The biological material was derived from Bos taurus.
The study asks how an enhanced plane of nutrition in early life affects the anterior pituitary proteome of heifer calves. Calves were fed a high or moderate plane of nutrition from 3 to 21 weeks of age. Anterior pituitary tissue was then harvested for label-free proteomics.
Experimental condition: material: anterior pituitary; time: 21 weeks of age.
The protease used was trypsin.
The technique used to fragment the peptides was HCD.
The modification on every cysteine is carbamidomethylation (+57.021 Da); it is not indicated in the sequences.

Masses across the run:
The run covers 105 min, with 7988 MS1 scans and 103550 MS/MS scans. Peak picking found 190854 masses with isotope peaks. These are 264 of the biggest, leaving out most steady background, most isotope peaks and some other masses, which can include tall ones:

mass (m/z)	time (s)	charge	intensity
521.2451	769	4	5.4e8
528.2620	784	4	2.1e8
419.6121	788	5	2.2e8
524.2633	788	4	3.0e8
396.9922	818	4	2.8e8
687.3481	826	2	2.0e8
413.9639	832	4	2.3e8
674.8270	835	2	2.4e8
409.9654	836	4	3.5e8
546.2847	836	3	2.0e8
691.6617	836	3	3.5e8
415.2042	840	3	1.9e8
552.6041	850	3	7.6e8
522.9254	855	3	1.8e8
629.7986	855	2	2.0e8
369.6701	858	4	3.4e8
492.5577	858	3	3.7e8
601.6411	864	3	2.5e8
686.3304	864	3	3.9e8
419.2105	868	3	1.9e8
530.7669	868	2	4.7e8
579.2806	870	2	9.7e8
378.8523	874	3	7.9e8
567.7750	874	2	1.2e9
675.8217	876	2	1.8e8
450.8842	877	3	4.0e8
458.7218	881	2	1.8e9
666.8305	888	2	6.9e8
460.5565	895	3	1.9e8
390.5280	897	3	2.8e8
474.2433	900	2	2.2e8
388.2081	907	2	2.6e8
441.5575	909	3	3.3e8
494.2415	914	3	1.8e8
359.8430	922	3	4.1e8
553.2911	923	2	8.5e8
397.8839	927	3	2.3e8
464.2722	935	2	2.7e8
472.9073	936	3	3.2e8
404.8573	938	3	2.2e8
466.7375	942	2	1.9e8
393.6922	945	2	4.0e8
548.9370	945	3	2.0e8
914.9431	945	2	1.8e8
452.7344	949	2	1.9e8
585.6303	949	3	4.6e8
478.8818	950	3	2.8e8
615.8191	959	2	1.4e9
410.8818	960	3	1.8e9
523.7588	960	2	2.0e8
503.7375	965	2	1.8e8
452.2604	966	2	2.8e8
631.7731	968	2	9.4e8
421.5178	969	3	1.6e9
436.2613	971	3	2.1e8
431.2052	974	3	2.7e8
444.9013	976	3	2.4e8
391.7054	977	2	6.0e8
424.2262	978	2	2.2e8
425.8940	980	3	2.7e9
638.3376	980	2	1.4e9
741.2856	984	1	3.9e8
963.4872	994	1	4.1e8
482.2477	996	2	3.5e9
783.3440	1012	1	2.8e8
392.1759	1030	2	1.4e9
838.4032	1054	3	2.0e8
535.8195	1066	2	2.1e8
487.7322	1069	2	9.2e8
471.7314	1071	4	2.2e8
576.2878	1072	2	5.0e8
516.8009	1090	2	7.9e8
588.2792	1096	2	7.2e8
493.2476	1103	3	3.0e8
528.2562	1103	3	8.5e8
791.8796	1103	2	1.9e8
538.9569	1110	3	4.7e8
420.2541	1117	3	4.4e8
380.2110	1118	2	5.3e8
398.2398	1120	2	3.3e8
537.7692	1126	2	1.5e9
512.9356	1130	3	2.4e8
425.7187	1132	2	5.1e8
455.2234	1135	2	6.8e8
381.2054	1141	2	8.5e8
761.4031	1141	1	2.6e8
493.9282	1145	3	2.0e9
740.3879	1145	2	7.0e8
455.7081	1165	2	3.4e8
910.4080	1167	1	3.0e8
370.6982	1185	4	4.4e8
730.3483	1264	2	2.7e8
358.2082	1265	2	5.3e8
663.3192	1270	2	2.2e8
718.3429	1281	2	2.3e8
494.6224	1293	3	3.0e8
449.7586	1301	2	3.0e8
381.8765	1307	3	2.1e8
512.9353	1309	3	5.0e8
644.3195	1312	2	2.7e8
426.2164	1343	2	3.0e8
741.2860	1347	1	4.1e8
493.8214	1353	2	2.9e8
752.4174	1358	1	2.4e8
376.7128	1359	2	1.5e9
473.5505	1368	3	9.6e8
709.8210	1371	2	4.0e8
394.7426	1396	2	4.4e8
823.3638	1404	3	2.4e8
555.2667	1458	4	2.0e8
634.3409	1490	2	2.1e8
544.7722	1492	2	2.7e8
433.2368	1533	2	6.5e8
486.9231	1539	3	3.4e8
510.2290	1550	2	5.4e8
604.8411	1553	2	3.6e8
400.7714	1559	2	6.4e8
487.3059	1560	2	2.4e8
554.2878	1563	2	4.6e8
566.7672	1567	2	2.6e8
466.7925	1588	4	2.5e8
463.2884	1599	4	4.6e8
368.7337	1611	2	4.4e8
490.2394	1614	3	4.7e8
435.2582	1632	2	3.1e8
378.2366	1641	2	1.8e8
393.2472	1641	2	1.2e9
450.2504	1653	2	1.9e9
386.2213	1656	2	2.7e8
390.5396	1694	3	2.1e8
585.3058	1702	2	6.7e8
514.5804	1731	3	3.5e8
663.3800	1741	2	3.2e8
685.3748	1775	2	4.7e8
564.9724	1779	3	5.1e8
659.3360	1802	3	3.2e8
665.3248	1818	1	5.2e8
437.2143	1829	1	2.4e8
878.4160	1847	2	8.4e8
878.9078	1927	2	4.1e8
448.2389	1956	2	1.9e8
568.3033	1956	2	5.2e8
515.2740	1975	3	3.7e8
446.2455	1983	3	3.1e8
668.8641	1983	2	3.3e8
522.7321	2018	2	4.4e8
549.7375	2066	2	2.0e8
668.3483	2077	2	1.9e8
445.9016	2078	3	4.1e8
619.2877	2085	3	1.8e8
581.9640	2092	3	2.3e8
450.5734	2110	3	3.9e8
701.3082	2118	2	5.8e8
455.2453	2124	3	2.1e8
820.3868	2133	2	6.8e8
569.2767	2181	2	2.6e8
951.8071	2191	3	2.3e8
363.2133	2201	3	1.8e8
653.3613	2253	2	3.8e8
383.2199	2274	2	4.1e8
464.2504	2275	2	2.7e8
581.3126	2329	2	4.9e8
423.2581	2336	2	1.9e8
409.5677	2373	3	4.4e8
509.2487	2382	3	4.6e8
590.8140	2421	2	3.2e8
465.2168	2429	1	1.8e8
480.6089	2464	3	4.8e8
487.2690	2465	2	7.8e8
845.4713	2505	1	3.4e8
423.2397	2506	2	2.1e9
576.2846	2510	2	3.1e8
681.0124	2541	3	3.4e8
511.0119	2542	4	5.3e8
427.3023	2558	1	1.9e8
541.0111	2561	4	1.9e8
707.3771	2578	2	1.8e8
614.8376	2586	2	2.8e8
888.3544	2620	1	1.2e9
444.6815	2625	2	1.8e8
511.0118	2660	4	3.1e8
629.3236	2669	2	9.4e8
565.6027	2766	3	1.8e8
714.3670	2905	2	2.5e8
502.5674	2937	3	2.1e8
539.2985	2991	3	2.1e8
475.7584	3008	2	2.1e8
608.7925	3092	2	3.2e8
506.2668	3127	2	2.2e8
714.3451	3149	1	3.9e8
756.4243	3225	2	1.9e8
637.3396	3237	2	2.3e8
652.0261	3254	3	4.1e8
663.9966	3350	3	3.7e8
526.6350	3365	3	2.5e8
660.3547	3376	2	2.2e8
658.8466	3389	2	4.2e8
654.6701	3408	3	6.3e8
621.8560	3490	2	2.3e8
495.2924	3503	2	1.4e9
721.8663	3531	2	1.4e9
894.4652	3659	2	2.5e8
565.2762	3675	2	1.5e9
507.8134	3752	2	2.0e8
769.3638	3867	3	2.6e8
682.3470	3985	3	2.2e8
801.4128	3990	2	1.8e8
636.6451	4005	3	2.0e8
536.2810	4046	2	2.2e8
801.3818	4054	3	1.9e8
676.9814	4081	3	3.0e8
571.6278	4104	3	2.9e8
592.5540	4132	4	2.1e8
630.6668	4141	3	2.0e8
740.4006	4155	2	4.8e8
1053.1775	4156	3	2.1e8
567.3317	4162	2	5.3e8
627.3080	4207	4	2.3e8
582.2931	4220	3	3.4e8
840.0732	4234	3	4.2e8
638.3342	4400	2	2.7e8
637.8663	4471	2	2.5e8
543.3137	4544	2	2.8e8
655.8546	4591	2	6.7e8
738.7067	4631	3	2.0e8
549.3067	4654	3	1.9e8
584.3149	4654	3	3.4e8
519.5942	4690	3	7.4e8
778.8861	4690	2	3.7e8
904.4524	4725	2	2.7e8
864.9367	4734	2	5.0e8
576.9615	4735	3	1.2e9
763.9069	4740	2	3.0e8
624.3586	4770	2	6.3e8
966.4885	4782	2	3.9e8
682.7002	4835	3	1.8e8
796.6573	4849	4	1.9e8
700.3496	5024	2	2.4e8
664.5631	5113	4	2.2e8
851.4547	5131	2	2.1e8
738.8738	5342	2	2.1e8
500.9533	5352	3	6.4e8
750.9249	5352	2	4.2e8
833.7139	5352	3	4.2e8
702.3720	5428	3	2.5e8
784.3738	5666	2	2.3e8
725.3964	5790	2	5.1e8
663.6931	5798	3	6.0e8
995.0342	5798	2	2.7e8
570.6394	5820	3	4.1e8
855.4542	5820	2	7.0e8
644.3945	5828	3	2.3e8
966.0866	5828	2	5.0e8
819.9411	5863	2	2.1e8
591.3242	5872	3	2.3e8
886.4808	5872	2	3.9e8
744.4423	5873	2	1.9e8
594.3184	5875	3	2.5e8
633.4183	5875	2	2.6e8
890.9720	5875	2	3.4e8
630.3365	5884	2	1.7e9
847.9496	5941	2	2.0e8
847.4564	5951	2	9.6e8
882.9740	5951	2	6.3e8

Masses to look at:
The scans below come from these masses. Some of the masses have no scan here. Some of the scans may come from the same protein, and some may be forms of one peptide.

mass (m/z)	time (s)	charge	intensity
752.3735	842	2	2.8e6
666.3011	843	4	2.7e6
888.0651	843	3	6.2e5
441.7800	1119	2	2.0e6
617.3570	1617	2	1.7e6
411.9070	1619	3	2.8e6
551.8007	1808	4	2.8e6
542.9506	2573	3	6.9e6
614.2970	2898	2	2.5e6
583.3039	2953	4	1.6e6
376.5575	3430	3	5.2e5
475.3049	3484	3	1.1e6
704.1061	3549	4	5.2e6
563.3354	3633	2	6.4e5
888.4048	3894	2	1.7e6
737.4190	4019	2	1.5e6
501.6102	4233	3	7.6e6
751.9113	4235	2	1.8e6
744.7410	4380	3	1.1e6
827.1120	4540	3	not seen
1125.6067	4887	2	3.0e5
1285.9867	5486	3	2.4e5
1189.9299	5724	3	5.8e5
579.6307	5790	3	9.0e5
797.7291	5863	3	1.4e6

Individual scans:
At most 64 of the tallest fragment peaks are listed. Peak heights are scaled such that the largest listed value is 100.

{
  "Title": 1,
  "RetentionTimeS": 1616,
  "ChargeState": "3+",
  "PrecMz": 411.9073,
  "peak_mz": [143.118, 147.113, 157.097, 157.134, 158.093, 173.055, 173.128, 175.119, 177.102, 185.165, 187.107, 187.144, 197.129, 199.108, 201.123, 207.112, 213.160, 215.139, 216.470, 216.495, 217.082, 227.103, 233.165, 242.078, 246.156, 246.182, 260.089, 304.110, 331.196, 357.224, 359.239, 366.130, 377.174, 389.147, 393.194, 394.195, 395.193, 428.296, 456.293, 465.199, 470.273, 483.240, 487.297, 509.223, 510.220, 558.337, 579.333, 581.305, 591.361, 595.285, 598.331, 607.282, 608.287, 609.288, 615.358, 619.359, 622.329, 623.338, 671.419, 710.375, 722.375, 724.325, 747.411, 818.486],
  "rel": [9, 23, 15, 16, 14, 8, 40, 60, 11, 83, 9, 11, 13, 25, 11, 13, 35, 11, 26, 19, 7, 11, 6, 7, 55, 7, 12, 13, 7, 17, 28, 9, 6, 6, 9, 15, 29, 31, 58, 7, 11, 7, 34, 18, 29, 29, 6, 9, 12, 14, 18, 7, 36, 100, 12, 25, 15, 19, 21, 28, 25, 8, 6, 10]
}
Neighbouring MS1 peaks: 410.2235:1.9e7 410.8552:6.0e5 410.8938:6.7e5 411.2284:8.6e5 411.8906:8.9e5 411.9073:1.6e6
Peak assignments: 175.12 [y1], 246.16 [y2], 359.24 [y3], 487.30 [y4], 615.36 [y5], 357.22 [b3], 456.29 [b4], 619.36 [b5], 747.41 [b6], 158.09 [y1-NH3], 470.27 [y4-NH3], 598.33 [y5-NH3], 428.30 [a4], 591.36 [a5]
Best match: RLSVYQQIAR
Reliability: 0.99
From: Protein PML (PML, A0A3Q1M8R6)
Likely co-fragmented peptide: GVDGSFLARPSK (3+), giving 147.11 [y1], 157.10 [b2], 331.20 [y3], 558.34 [y5], 671.42 [y6], 818.49 [y7]

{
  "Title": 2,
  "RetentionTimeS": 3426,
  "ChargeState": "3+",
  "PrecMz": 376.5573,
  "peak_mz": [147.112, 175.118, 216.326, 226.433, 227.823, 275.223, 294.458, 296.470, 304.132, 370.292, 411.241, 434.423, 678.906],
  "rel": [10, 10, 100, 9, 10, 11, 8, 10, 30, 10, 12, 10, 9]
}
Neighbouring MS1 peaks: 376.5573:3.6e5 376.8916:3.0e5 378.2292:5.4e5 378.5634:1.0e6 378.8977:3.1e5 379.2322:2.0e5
Peak assignments: 175.12 [y1], 411.24 [y3]
Best match: LLETLFVHR
Reliability: 0.35
From: Very-long-chain enoyl-CoA reductase (TECR, Q3ZCD7), if the peptide is right

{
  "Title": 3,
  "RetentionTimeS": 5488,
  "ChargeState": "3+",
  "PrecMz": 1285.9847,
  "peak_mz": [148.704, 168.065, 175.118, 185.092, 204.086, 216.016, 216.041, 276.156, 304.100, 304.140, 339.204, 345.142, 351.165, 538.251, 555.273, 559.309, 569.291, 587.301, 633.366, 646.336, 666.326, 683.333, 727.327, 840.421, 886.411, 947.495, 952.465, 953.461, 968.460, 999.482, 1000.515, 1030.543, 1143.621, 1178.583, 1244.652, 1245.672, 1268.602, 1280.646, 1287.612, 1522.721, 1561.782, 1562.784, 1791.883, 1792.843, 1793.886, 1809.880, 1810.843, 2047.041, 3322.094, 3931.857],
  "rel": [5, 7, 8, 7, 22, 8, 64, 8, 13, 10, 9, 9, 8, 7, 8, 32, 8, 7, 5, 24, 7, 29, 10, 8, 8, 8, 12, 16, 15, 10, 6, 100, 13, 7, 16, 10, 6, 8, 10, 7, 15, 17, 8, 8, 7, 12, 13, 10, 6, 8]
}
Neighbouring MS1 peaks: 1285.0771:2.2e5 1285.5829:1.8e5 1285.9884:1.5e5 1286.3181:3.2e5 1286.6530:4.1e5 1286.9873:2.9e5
Peak assignments: 276.16 [y2], 559.31 [y5], 646.34 [y6], 1030.54 [y10], 1143.62 [y11], 1244.65 [y12], 1561.78 [y15], 2047.04 [y20], 345.14 [b3], 555.27 [b5], 683.33 [b6], 1280.65 [b11], 1809.88 [b16], 538.25 [b5-NH3], 1791.88 [b16-H2O], 1792.84 [b16-NH3], 185.09 [internal PS], 339.20 [internal PIQ], 569.29 [internal PSSLSP], 587.30 [internal PSTTVT], 1562.78 [y15 isotope]
Best match: QSEPIQPVNTWEISSLPSTTVTSETLPSSLSPSVEK
Reliability: 0.90
From: Disks large homolog 1 (DLG1, A0A3Q1MC76)

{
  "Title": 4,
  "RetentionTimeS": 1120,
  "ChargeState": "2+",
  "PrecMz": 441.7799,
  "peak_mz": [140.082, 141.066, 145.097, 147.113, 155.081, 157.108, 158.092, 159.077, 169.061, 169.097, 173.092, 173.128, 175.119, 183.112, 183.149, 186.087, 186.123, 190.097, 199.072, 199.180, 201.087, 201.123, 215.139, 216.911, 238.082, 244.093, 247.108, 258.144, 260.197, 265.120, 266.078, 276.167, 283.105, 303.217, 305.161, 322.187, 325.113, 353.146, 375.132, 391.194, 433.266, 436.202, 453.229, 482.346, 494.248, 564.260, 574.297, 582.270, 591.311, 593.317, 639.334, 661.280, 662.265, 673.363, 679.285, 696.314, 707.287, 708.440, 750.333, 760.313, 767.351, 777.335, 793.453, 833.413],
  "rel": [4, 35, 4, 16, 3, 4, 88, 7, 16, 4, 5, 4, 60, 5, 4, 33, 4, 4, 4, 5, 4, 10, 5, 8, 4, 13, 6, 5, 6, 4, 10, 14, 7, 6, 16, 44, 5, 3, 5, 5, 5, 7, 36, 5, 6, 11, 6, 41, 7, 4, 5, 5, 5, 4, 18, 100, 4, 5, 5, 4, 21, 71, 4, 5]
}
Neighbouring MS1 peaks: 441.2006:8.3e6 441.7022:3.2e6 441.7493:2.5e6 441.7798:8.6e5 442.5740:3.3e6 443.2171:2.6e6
Peak assignments: 175.12 [y1], 482.35 [b4], 708.44 [b6], 157.11 [y1-H2O], 158.09 [y1-NH3], 433.27 [precursor-NH3++]
Best match: RLLVPER
Reliability: 0.65
From: Nuclear pore complex protein Nup214 (NUP214, F1MH31), if the peptide is right
Likely co-fragmented peptide: NANEMFR (2+), giving 186.09 [b2], 322.19 [y2], 453.23 [y3], 582.27 [y4], 696.31 [y5], 707.29 [b6], 767.35 [y6]

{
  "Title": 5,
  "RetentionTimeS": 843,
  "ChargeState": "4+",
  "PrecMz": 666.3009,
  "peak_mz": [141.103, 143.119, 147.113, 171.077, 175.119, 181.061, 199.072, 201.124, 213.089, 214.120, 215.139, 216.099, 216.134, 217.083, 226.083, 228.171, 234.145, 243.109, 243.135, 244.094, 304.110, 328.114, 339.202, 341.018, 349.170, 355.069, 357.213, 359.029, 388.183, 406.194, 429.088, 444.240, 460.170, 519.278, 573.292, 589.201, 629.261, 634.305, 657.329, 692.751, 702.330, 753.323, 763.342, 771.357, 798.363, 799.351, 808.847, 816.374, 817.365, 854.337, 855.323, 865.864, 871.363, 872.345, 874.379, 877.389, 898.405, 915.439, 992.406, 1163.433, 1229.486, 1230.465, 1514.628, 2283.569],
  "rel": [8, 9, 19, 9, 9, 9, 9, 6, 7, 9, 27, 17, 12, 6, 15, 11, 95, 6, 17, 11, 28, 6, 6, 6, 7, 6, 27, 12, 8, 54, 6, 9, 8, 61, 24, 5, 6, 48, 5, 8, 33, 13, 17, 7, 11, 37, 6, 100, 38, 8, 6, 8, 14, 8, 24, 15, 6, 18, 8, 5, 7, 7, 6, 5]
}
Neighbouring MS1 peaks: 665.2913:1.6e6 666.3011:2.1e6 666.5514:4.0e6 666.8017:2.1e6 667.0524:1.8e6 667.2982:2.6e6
Peak assignments: 147.11 [y1], 234.15 [y2], 349.17 [y3], 406.19 [y4], 519.28 [y5], 634.31 [y6], 763.34 [y7], 877.39 [y8], 992.41 [y9], 753.32 [y13++], 817.37 [y14++], 874.38 [y15++], 228.17 [b2], 357.21 [b3], 444.24 [b4], 573.29 [b5], 702.33 [b6], 816.37 [b7], 915.44 [b8], 216.13 [y2-H2O], 388.18 [y4-H2O], 808.85 [y14-NH3++], 865.86 [y15-NH3++], 339.20 [b3-H2O], 798.36 [b7-H2O], 799.35 [b7-NH3], 898.41 [b8-NH3], 199.07 [internal ES-H2O], 214.12 [internal NV], 216.10 [internal EN-CO], 217.08 [internal ES], 226.08 [internal EN-H2O], 243.11 [internal NQ], 244.09 [internal EN], 460.17 [internal SEEN]
Best match: KVESEENVNQDRNQDNEDIGDSK
Reliability: 0.99
From: Golgi phosphoprotein 3-like (GOLPH3L, A6H7F6)

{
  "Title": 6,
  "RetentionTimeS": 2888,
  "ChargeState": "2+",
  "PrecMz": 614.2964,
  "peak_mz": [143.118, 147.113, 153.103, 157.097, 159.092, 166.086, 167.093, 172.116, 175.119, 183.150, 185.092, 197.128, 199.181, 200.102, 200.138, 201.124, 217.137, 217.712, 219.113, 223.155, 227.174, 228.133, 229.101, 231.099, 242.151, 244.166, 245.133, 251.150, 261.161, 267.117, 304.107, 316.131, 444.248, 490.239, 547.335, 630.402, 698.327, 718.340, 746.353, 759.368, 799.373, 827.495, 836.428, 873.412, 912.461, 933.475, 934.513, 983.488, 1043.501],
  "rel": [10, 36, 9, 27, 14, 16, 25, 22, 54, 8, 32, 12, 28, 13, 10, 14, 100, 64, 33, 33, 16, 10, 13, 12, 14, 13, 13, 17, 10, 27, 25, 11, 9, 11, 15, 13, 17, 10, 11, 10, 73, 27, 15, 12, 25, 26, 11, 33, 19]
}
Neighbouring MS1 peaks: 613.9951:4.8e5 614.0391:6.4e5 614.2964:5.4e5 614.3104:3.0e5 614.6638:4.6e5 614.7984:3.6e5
Peak assignments: 175.12 [y1], 698.33 [y5], 799.37 [y6], 912.46 [y7], 1043.50 [y8], 185.09 [b2], 316.13 [b3], 157.10 [a2]
Best match: SPMLTSIYCR
Reliability: 0.99
From: Protein PML (PML, A0A3Q1M8R6)

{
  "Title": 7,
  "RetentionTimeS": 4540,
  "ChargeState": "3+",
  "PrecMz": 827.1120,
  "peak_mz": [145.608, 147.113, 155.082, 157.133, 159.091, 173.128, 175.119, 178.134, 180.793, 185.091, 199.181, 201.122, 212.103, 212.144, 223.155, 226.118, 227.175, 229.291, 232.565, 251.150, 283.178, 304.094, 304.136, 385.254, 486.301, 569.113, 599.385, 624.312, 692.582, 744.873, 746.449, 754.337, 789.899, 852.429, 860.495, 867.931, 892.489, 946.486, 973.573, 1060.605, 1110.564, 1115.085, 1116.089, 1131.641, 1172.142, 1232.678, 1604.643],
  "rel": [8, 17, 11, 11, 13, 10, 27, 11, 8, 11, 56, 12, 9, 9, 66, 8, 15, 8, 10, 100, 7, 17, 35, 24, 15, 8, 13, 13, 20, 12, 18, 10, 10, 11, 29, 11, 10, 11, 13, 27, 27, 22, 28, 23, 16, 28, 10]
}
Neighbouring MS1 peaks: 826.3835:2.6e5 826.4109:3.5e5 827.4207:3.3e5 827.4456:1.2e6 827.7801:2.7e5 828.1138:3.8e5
Peak assignments: 175.12 [y1], 385.25 [y3], 486.30 [y4], 599.39 [y5], 746.45 [y6], 860.50 [y7], 973.57 [y8], 1060.61 [y9], 1131.64 [y10], 1232.68 [y11], 1115.09 [y20++], 251.15 [b2], 1110.56 [b10], 624.31 [b11++], 744.87 [b14-H2O++], 223.16 [a2], 173.13 [internal SI-CO], 201.12 [internal SI]
Best match: HLGAAERDFIHTASINFLTPLR
Reliability: 0.99
From: Endophilin-B2 (SH3GLB2, Q08DK5)

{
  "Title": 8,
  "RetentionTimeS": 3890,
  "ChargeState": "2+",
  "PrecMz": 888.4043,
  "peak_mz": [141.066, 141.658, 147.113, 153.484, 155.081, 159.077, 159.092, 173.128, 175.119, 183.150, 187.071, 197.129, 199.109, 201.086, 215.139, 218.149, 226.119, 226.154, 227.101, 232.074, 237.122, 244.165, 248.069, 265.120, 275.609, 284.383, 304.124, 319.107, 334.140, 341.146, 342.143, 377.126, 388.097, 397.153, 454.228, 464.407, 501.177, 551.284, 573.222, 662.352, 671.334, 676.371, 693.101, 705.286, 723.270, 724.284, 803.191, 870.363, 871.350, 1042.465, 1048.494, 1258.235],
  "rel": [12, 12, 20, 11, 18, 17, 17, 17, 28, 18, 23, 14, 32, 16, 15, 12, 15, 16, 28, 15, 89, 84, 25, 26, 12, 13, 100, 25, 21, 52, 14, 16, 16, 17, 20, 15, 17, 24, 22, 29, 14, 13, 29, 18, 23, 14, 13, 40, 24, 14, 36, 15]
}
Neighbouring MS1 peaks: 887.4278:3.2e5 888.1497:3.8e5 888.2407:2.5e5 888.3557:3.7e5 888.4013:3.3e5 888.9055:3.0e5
Peak assignments: none made
Best match: unassigned

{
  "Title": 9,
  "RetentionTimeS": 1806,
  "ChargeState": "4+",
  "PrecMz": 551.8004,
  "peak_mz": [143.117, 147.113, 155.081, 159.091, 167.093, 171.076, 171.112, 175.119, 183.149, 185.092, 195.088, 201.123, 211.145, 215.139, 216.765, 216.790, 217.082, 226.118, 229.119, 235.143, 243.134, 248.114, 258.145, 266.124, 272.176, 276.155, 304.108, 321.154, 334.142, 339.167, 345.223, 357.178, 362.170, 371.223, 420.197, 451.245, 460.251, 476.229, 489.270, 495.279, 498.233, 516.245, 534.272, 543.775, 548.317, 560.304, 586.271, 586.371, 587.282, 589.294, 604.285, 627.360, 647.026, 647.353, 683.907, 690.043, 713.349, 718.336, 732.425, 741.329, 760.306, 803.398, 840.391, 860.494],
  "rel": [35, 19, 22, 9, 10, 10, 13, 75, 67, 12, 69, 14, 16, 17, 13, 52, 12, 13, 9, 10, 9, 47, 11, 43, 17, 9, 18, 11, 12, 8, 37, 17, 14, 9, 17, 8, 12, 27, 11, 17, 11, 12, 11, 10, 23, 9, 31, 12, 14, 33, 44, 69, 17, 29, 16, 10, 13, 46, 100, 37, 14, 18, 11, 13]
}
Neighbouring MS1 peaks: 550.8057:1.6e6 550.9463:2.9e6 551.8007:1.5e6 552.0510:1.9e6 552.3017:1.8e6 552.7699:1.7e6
Peak assignments: 175.12 [y1], 586.37 [y5], 548.32 [y11++], 627.36 [y13++], 683.91 [y14++], 732.43 [y15++], 647.03 [y20+++], 195.09 [b2], 266.12 [b3], 420.20 [b5], 604.29 [b7], 741.33 [b8], 248.11 [b3-H2O], 586.27 [b7-H2O], 362.17 [b8-H2O++], 167.09 [a2], 713.35 [a8], 155.08 [internal PG], 183.15 [internal PI-CO], 185.09 [internal PS], 201.12 [internal IS], 211.15 [internal PI], 226.12 [internal PQ], 339.17 [internal PGPS]
Best match: HGAPGPSHPISAPQAAAAAALRR
Reliability: 0.90
From: Nuclear pore complex protein Nup214 (NUP214, F1MH31)

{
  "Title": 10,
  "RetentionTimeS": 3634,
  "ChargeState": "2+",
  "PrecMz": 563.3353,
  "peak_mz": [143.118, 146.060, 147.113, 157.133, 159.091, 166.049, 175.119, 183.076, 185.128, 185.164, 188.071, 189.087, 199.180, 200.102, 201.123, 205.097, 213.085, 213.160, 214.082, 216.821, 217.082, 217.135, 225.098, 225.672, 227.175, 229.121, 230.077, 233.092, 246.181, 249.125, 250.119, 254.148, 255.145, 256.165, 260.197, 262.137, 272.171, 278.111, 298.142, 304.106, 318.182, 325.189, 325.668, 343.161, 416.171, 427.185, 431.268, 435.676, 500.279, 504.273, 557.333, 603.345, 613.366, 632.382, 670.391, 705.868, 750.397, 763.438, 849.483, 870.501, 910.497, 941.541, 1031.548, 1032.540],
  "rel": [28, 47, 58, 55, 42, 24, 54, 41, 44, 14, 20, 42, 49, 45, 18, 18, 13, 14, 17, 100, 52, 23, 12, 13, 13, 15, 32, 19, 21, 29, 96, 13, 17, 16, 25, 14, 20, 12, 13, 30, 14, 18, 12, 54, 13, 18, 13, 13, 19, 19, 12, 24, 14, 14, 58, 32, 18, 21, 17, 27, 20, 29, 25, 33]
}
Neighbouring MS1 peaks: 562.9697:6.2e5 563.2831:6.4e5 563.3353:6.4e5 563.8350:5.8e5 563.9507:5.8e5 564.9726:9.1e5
Peak assignments: 175.12 [y1], 272.17 [y2], 500.28 [y4], 613.37 [y5], 670.39 [y6], 870.50 [y8], 941.54 [y9], 185.13 [b2], 256.17 [b3], 255.15 [y2-NH3], 325.19 [b4-H2O], 157.13 [a2]
Best match: ALASLGLEVPR
Reliability: 0.99
From: ATPase family gene 2 protein homolog B (AFG2B, A7YSY2)

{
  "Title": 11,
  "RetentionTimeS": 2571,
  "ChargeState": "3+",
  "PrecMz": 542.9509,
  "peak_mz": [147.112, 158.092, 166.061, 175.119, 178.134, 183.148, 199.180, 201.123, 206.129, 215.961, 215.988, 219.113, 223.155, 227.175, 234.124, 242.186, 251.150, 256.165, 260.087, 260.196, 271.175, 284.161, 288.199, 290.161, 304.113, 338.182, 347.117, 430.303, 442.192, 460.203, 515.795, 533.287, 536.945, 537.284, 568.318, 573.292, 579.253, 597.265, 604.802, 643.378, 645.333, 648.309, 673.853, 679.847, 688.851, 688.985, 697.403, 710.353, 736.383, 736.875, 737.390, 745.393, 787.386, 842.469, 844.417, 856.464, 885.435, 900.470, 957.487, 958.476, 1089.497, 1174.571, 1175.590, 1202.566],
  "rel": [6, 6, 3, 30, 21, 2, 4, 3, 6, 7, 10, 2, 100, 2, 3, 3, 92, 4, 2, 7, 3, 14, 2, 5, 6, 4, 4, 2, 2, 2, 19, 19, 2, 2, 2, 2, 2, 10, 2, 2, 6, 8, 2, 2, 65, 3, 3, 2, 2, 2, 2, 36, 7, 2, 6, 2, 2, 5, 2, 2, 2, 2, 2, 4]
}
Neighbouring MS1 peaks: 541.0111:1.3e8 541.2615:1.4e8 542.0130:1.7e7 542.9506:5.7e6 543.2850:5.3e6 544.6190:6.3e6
Peak assignments: 175.12 [y1], 288.20 [y2], 533.29 [y4], 648.31 [y5], 515.80 [y8++], 645.33 [y11++], 688.85 [y12++], 745.39 [y13++], 251.15 [b2], 338.18 [b3], 597.27 [b6], 710.35 [b7], 604.80 [b11++], 158.09 [y1-NH3], 271.18 [y2-NH3], 787.39 [y6-NH3], 900.47 [y7-NH3], 679.85 [y12-H2O++], 736.38 [y13-H2O++], 736.88 [y13-NH3++], 579.25 [b6-H2O], 223.16 [a2], 536.95 [precursor-H2O+++], 537.28 [precursor-NH3+++], 199.18 [internal LL-CO], 201.12 [internal LS], 227.18 [internal LL], 260.09 [internal SGD], 347.12 [internal SSGD]
Best match: HLSSGDLLRDNMLR
Reliability: 0.99
From: GTP:AMP phosphotransferase AK3, mitochondrial (AK3, P08760)

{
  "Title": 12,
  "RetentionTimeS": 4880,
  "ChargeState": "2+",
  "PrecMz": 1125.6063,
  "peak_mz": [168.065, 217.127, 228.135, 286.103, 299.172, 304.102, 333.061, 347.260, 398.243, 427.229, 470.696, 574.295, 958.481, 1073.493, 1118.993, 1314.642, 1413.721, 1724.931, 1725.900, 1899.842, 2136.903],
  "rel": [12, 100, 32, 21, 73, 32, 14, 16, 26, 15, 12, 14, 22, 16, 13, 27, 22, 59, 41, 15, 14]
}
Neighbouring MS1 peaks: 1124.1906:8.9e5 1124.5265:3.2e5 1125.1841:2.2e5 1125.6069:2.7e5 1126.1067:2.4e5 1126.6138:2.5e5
Peak assignments: 574.30 [y5], 958.48 [y9], 1314.64 [y12], 1413.72 [y13], 1724.93 [y16], 228.14 [b2], 299.17 [b3], 398.24 [b4], 427.23 [internal QAVQ]
Best match: VQAVQPTLVLQDGDVINLGDR
Reliability: 0.90
From: Acyl-coenzyme A thioesterase MBLAC2 (MBLAC2, A5PJT0)

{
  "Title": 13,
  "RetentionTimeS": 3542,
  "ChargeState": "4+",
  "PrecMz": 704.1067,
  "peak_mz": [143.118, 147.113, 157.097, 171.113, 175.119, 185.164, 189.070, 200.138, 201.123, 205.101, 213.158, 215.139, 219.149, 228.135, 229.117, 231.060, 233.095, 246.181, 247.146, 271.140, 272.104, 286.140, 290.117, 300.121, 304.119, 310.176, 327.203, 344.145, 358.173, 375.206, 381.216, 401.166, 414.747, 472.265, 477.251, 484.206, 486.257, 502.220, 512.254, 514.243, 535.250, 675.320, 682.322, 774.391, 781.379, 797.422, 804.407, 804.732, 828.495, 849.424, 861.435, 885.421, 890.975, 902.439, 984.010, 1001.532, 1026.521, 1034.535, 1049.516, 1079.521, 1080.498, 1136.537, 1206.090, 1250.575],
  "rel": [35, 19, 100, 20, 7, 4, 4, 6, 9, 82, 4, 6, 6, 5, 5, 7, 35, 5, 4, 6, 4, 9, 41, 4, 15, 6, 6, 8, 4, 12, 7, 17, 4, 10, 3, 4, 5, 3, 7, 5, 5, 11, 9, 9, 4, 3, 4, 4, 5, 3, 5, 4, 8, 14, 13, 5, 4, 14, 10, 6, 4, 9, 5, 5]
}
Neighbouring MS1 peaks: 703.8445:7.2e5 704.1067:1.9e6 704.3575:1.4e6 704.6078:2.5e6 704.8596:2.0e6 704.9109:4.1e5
Peak assignments: 147.11 [y1], 246.18 [y2], 828.50 [y7], 414.75 [y7++], 472.27 [y8++], 890.98 [y15++], 984.01 [y17++], 1034.54 [y18++], 1206.09 [y21++], 804.41 [y21+++], 233.10 [b2], 290.12 [b3], 215.14 [y4-NH3++], 272.10 [b3-H2O], 205.10 [a2], 286.14 [internal GID], 344.15 [internal IDD], 401.17 [internal GIDD]
Best match: TMGIDDLTGEPLVQREDDRPETVVK
Reliability: 0.90
From: GTP:AMP phosphotransferase AK3, mitochondrial (AK3, P08760)

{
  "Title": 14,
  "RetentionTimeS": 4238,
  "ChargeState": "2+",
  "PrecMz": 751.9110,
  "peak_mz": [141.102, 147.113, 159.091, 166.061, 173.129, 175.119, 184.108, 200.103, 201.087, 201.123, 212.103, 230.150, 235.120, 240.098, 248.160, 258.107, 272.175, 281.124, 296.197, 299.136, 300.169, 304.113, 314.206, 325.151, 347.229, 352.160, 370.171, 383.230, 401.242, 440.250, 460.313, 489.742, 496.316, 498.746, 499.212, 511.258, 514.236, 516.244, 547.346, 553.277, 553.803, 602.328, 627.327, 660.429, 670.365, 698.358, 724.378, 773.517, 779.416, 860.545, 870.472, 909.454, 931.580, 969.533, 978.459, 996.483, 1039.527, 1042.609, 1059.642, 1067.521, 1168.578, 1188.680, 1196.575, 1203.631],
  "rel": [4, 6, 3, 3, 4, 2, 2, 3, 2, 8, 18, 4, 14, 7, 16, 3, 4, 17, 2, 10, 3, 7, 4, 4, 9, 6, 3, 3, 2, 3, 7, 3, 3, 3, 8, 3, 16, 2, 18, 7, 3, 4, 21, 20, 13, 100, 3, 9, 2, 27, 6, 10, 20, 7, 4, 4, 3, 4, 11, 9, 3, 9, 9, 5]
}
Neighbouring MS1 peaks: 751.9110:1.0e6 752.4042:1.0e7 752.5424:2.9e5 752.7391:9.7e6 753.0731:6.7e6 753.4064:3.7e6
Peak assignments: 147.11 [y1], 248.16 [y2], 870.47 [y7], 969.53 [y8], 553.80 [y9++], 1203.63 [y10], 602.33 [y10++], 300.17 [b2], 230.15 [y2-H2O], 272.18 [a2], 159.09 [imm(W)]
Best match: IWPHVYAFLQTK
Reliability: 0.90
From: GTP:AMP phosphotransferase AK3, mitochondrial (AK3, P08760)
Likely co-fragmented peptide: RNQDLAPNSAEQASILSLVTK (3+), giving 347.23 [y3], 460.31 [y4], 514.24 [b4], 547.35 [y5], 660.43 [y6], 698.36 [b6], 773.52 [y7], 860.55 [y8], 909.45 [b8], 931.58 [y9], 996.48 [b9], 1059.64 [y10], 1067.52 [b10], 1188.68 [y11]

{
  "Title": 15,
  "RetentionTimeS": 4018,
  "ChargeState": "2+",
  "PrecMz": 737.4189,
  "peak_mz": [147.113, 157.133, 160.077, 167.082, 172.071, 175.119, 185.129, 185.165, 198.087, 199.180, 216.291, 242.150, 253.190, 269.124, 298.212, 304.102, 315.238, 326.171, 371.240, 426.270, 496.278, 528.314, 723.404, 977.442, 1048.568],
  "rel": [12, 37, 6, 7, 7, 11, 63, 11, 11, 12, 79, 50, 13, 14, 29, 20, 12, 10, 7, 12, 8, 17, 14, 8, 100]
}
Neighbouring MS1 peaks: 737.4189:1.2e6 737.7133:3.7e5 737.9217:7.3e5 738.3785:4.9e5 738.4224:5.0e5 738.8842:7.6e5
Peak assignments: 147.11 [y1], 496.28 [y4], 723.40 [y6], 1048.57 [y9], 185.13 [b2], 298.21 [b3], 426.27 [b4], 157.13 [a2], 242.15 [internal IQ], 326.17 [internal PEV]
Best match: ALIQPEVLNVYSK
Reliability: 0.99
From: Protein PML (PML, A0A3Q1M8R6)

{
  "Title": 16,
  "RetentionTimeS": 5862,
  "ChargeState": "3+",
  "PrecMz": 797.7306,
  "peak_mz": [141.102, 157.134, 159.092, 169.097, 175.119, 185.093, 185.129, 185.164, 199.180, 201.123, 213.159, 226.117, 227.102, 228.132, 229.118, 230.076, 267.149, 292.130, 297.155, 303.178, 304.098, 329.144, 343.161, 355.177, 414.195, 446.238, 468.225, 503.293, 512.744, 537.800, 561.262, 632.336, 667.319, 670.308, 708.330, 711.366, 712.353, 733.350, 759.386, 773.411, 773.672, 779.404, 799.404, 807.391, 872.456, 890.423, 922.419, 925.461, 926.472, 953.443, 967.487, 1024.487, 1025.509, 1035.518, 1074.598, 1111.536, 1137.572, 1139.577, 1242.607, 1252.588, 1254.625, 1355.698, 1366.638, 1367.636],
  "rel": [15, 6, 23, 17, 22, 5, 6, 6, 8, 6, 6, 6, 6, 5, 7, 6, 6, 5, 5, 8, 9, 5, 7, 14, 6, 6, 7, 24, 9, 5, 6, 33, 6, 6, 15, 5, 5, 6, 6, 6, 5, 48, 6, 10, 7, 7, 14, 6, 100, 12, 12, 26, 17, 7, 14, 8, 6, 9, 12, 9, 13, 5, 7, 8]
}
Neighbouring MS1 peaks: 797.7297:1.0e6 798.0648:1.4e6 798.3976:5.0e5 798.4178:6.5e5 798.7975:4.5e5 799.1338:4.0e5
Peak assignments: 175.12 [y1], 303.18 [y2], 503.29 [y4], 632.34 [y5], 779.40 [y6], 926.47 [y7], 1139.58 [y9], 169.10 [b2], 355.18 [b3], 667.32 [b7], 953.44 [b10], 1024.49 [b11], 1137.57 [b12], 1252.59 [b13], 1366.64 [b14], 141.10 [a2], 157.13 [internal AL-CO], 185.09 [internal PS], 185.13 [internal AL], 201.12 [internal SL], 229.12 [internal LD], 230.08 [internal DN], 329.14 [internal DNV], 343.16 [internal LDN], 414.20 [internal ALDN], 468.23 [internal PWPS], 159.09 [imm(W)], 1367.64 [b14 isotope]
Best match: APWPSGAGTQALDNVFFESLQR
Reliability: 0.99
From: Protein PML (PML, A0A3Q1M8R6)

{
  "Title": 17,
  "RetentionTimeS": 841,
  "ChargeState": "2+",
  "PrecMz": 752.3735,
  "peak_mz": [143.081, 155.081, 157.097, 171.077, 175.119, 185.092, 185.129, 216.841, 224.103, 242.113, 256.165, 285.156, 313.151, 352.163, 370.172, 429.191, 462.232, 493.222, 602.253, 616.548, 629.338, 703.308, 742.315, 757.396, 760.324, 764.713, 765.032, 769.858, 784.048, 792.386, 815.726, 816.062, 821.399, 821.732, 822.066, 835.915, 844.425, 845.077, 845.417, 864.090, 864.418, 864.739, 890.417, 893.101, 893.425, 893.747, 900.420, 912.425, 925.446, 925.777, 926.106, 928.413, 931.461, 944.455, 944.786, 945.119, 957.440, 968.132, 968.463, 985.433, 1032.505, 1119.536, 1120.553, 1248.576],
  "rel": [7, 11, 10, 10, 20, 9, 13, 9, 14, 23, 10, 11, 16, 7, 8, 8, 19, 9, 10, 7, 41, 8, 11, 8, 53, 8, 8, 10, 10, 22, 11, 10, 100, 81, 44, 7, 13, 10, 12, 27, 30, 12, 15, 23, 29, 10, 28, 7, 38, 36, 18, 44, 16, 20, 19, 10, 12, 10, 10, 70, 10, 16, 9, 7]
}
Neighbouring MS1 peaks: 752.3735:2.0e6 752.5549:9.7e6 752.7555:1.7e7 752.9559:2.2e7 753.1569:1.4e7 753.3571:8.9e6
Peak assignments: 175.12 [y1], 629.34 [y5], 757.40 [y6], 844.43 [y7], 931.46 [y8], 1032.51 [y9], 1119.54 [y10], 1248.58 [y11], 185.13 [b2], 256.17 [b3]
Best match: LAAESTSSQPTQQR
Reliability: 0.90
From: Dystrobrevin alpha (DTNA, A0A3Q1MGW6)

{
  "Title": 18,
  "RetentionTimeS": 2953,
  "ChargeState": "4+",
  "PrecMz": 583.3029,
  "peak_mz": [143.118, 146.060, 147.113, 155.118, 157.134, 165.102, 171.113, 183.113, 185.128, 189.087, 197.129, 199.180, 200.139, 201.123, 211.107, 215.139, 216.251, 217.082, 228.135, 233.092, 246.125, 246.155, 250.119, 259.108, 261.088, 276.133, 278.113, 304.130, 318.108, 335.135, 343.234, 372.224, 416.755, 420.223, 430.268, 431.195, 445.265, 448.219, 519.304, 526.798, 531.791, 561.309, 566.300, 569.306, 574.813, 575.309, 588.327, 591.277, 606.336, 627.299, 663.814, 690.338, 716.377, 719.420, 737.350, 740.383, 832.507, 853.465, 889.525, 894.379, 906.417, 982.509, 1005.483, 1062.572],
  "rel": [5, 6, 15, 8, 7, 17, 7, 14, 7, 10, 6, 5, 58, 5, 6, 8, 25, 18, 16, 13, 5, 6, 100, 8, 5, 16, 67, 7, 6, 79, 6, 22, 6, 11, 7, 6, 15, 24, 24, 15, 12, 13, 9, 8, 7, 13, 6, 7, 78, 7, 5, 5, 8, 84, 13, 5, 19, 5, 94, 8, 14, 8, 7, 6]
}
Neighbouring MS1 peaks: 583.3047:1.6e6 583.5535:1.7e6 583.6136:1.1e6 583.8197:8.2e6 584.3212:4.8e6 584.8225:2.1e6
Peak assignments: 147.11 [y1], 343.23 [y3], 430.27 [y4], 716.38 [y13++], 228.14 [b2], 211.11 [b2-NH3], 200.14 [a2]
Best match: NLSEIENVHGFVSHSHISPVK
Reliability: 0.90
From: Disks large homolog 1 (DLG1, A0A3Q1MC76)

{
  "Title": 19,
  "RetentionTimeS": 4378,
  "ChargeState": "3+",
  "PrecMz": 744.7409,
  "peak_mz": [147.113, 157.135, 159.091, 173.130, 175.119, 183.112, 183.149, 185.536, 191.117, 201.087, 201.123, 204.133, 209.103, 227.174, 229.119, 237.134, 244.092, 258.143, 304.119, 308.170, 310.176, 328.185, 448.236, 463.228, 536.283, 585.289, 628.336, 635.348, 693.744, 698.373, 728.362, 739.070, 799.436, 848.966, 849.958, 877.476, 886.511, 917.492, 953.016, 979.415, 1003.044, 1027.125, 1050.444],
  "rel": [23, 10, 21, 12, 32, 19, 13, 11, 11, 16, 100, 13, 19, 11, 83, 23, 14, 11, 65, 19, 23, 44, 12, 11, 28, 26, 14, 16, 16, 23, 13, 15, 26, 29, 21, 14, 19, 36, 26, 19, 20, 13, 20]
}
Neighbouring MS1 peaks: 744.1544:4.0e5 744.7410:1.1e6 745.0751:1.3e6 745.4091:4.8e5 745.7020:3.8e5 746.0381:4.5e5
Peak assignments: 175.12 [y1], 799.44 [y14++], 848.97 [y15++], 917.49 [y16++], 953.02 [y17++], 229.12 [b2], 328.19 [b3], 536.28 [b5], 635.35 [b6], 877.48 [b8], 310.18 [b3-H2O], 201.12 [a2], 739.07 [precursor-NH3+++], 209.10 [internal AH], 227.17 [internal LL], 237.13 [internal HV], 308.17 [internal VAH]
Best match: EVVAHVLEQERELLQGVGAR
Reliability: 0.90
From: Protein PML (PML, A0A3Q1M8R6)

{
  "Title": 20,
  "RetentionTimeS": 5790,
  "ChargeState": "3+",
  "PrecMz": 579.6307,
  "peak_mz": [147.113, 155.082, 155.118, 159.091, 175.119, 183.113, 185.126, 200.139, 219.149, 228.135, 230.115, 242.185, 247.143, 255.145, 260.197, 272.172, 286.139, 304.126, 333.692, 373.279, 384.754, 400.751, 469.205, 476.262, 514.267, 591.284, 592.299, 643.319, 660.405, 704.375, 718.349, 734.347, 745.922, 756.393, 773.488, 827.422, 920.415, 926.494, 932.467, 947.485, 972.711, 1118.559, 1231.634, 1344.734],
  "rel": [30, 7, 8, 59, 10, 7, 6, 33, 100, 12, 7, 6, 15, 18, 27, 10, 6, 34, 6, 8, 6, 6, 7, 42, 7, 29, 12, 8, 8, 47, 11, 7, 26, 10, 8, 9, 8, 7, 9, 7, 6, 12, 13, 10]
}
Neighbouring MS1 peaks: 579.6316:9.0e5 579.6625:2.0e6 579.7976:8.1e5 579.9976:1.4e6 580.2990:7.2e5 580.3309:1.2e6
Peak assignments: 175.12 [y1], 272.17 [y2], 476.26 [y4], 591.28 [y5], 704.38 [y6], 228.14 [b2], 734.35 [b6], 255.15 [y2-NH3], 200.14 [a2], 286.14 [internal LDG], 159.09 [imm(W)]
Best match: NLTQYNWLLDGFPR
Reliability: 0.99
From: GTP:AMP phosphotransferase AK3, mitochondrial (AK3, P08760)

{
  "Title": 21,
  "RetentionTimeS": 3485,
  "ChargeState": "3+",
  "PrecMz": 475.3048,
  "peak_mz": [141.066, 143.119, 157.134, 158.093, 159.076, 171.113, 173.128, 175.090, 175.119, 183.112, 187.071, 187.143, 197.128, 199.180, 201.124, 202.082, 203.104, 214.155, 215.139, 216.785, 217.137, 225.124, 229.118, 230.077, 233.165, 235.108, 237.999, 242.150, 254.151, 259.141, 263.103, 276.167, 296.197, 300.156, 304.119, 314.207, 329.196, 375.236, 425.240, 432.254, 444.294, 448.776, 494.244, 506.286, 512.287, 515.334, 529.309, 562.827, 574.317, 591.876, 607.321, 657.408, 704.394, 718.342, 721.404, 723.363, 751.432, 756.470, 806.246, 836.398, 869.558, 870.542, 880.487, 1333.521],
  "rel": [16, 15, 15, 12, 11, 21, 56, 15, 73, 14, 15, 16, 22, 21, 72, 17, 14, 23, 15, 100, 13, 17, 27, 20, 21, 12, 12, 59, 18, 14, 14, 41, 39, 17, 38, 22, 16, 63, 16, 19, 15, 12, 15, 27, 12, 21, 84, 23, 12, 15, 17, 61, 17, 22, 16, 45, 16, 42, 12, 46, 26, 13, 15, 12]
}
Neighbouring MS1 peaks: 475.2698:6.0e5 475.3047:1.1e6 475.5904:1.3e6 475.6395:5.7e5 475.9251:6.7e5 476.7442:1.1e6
Peak assignments: 175.12 [y1], 432.25 [y4], 529.31 [y5], 657.41 [y6], 756.47 [y7], 869.56 [y8], 591.88 [y11++], 242.15 [b2], 158.09 [y1-NH3], 512.29 [y5-NH3], 225.12 [b2-NH3], 214.16 [a2], 296.20 [internal LTV-H2O], 314.21 [internal LTV]
Best match: IQLTVLVKPSGIR
Reliability: 0.99
From: Coxsackievirus and adenovirus receptor homolog (CXADR, Q8WMV3)

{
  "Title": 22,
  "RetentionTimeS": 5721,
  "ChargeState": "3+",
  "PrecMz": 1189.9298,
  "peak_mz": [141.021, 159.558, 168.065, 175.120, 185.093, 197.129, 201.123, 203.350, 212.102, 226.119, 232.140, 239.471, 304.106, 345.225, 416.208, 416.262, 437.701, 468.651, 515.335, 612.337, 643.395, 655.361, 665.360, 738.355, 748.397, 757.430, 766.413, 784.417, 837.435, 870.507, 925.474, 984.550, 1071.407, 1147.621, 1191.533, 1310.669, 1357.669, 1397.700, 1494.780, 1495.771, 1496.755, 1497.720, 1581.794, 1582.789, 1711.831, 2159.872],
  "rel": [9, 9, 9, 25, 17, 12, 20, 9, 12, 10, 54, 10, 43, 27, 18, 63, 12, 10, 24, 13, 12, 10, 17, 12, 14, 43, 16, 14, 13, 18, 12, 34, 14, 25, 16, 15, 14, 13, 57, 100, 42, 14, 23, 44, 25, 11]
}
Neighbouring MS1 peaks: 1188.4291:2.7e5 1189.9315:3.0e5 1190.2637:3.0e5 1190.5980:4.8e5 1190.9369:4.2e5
Peak assignments: 175.12 [y1], 232.14 [y2], 345.23 [y3], 416.26 [y4], 515.34 [y5], 643.40 [y6], 757.43 [y7], 870.51 [y8], 984.55 [y9], 1147.62 [y10], 1310.67 [y11], 1397.70 [y12], 1494.78 [y13], 1581.79 [y14], 416.21 [b4], 612.34 [b6], 784.42 [b8], 1357.67 [b14], 665.36 [b7-H2O], 766.41 [b8-H2O], 837.44 [b9-H2O], 925.47 [b10-NH3], 185.09 [internal SP], 197.13 [internal PV], 201.12 [internal SL], 212.10 [internal PN], 1495.77 [y13 isotope], 1582.79 [y14 isotope]
Best match: VSQTPVATASGPNFSLADLESPSYYNINQVALGR via the M+1 peak
Reliability: 0.98
From: Nuclear factor 1 (NFIX, A0A3Q1MIF8)

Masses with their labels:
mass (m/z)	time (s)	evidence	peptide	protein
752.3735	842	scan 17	LAAESTSSQPTQQR	DTNA
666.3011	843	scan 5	KVESEENVNQDRNQDNEDIGDSK	GOLPH3L
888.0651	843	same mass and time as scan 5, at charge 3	KVESEENVNQDRNQDNEDIGDSK	GOLPH3L
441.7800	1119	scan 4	RLLVPER (uncertain)	NUP214, if the peptide is right
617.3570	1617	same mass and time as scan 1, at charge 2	RLSVYQQIAR	PML
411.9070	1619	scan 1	RLSVYQQIAR	PML
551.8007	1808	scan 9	HGAPGPSHPISAPQAAAAAALRR	NUP214
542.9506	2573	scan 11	HLSSGDLLRDNMLR	AK3
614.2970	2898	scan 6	SPMLTSIYCR	PML
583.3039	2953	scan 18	NLSEIENVHGFVSHSHISPVK	DLG1
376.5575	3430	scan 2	LLETLFVHR (only a guess)	TECR, if the peptide is right
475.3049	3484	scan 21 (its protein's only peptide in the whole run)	IQLTVLVKPSGIR	CXADR (rests on one peptide)
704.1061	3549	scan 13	TMGIDDLTGEPLVQREDDRPETVVK	AK3
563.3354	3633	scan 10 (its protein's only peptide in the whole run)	ALASLGLEVPR	AFG2B (rests on one peptide)
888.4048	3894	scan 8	unassigned	-
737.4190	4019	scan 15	ALIQPEVLNVYSK	PML
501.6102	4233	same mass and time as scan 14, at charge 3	IWPHVYAFLQTK	AK3
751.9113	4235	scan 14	IWPHVYAFLQTK	AK3
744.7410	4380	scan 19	EVVAHVLEQERELLQGVGAR	PML
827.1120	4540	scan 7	HLGAAERDFIHTASINFLTPLR	SH3GLB2
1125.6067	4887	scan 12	VQAVQPTLVLQDGDVINLGDR	MBLAC2
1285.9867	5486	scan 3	QSEPIQPVNTWEISSLPSTTVTSETLPSSLSPSVEK	DLG1
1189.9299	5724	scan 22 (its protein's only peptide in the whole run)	VSQTPVATASGPNFSLADLESPSYYNINQVALGR via the M+1 peak	NFIX (rests on one peptide)
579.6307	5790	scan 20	NLTQYNWLLDGFPR	AK3
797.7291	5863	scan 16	APWPSGAGTQALDNVFFESLQR	PML

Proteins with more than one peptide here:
- Scans 1, 6, 15, 16 and 19: 5 peptides of Protein PML (PML, A0A3Q1M8R6). These scans cover residues 93-124, 196-205, 285-304 and 630-642 of its 871 residues.
- Scans 3 and 18: 2 peptides of Disks large homolog 1 (DLG1, A0A3Q1MC76). These scans cover residues 72-107 and 141-161 of its 927 residues.
- Scans 11, 13, 14 and 20: 4 peptides of GTP:AMP phosphotransferase AK3, mitochondrial (AK3, P08760). These scans cover residues 35-48, 81-94, 147-171 and 204-215 of its 227 residues.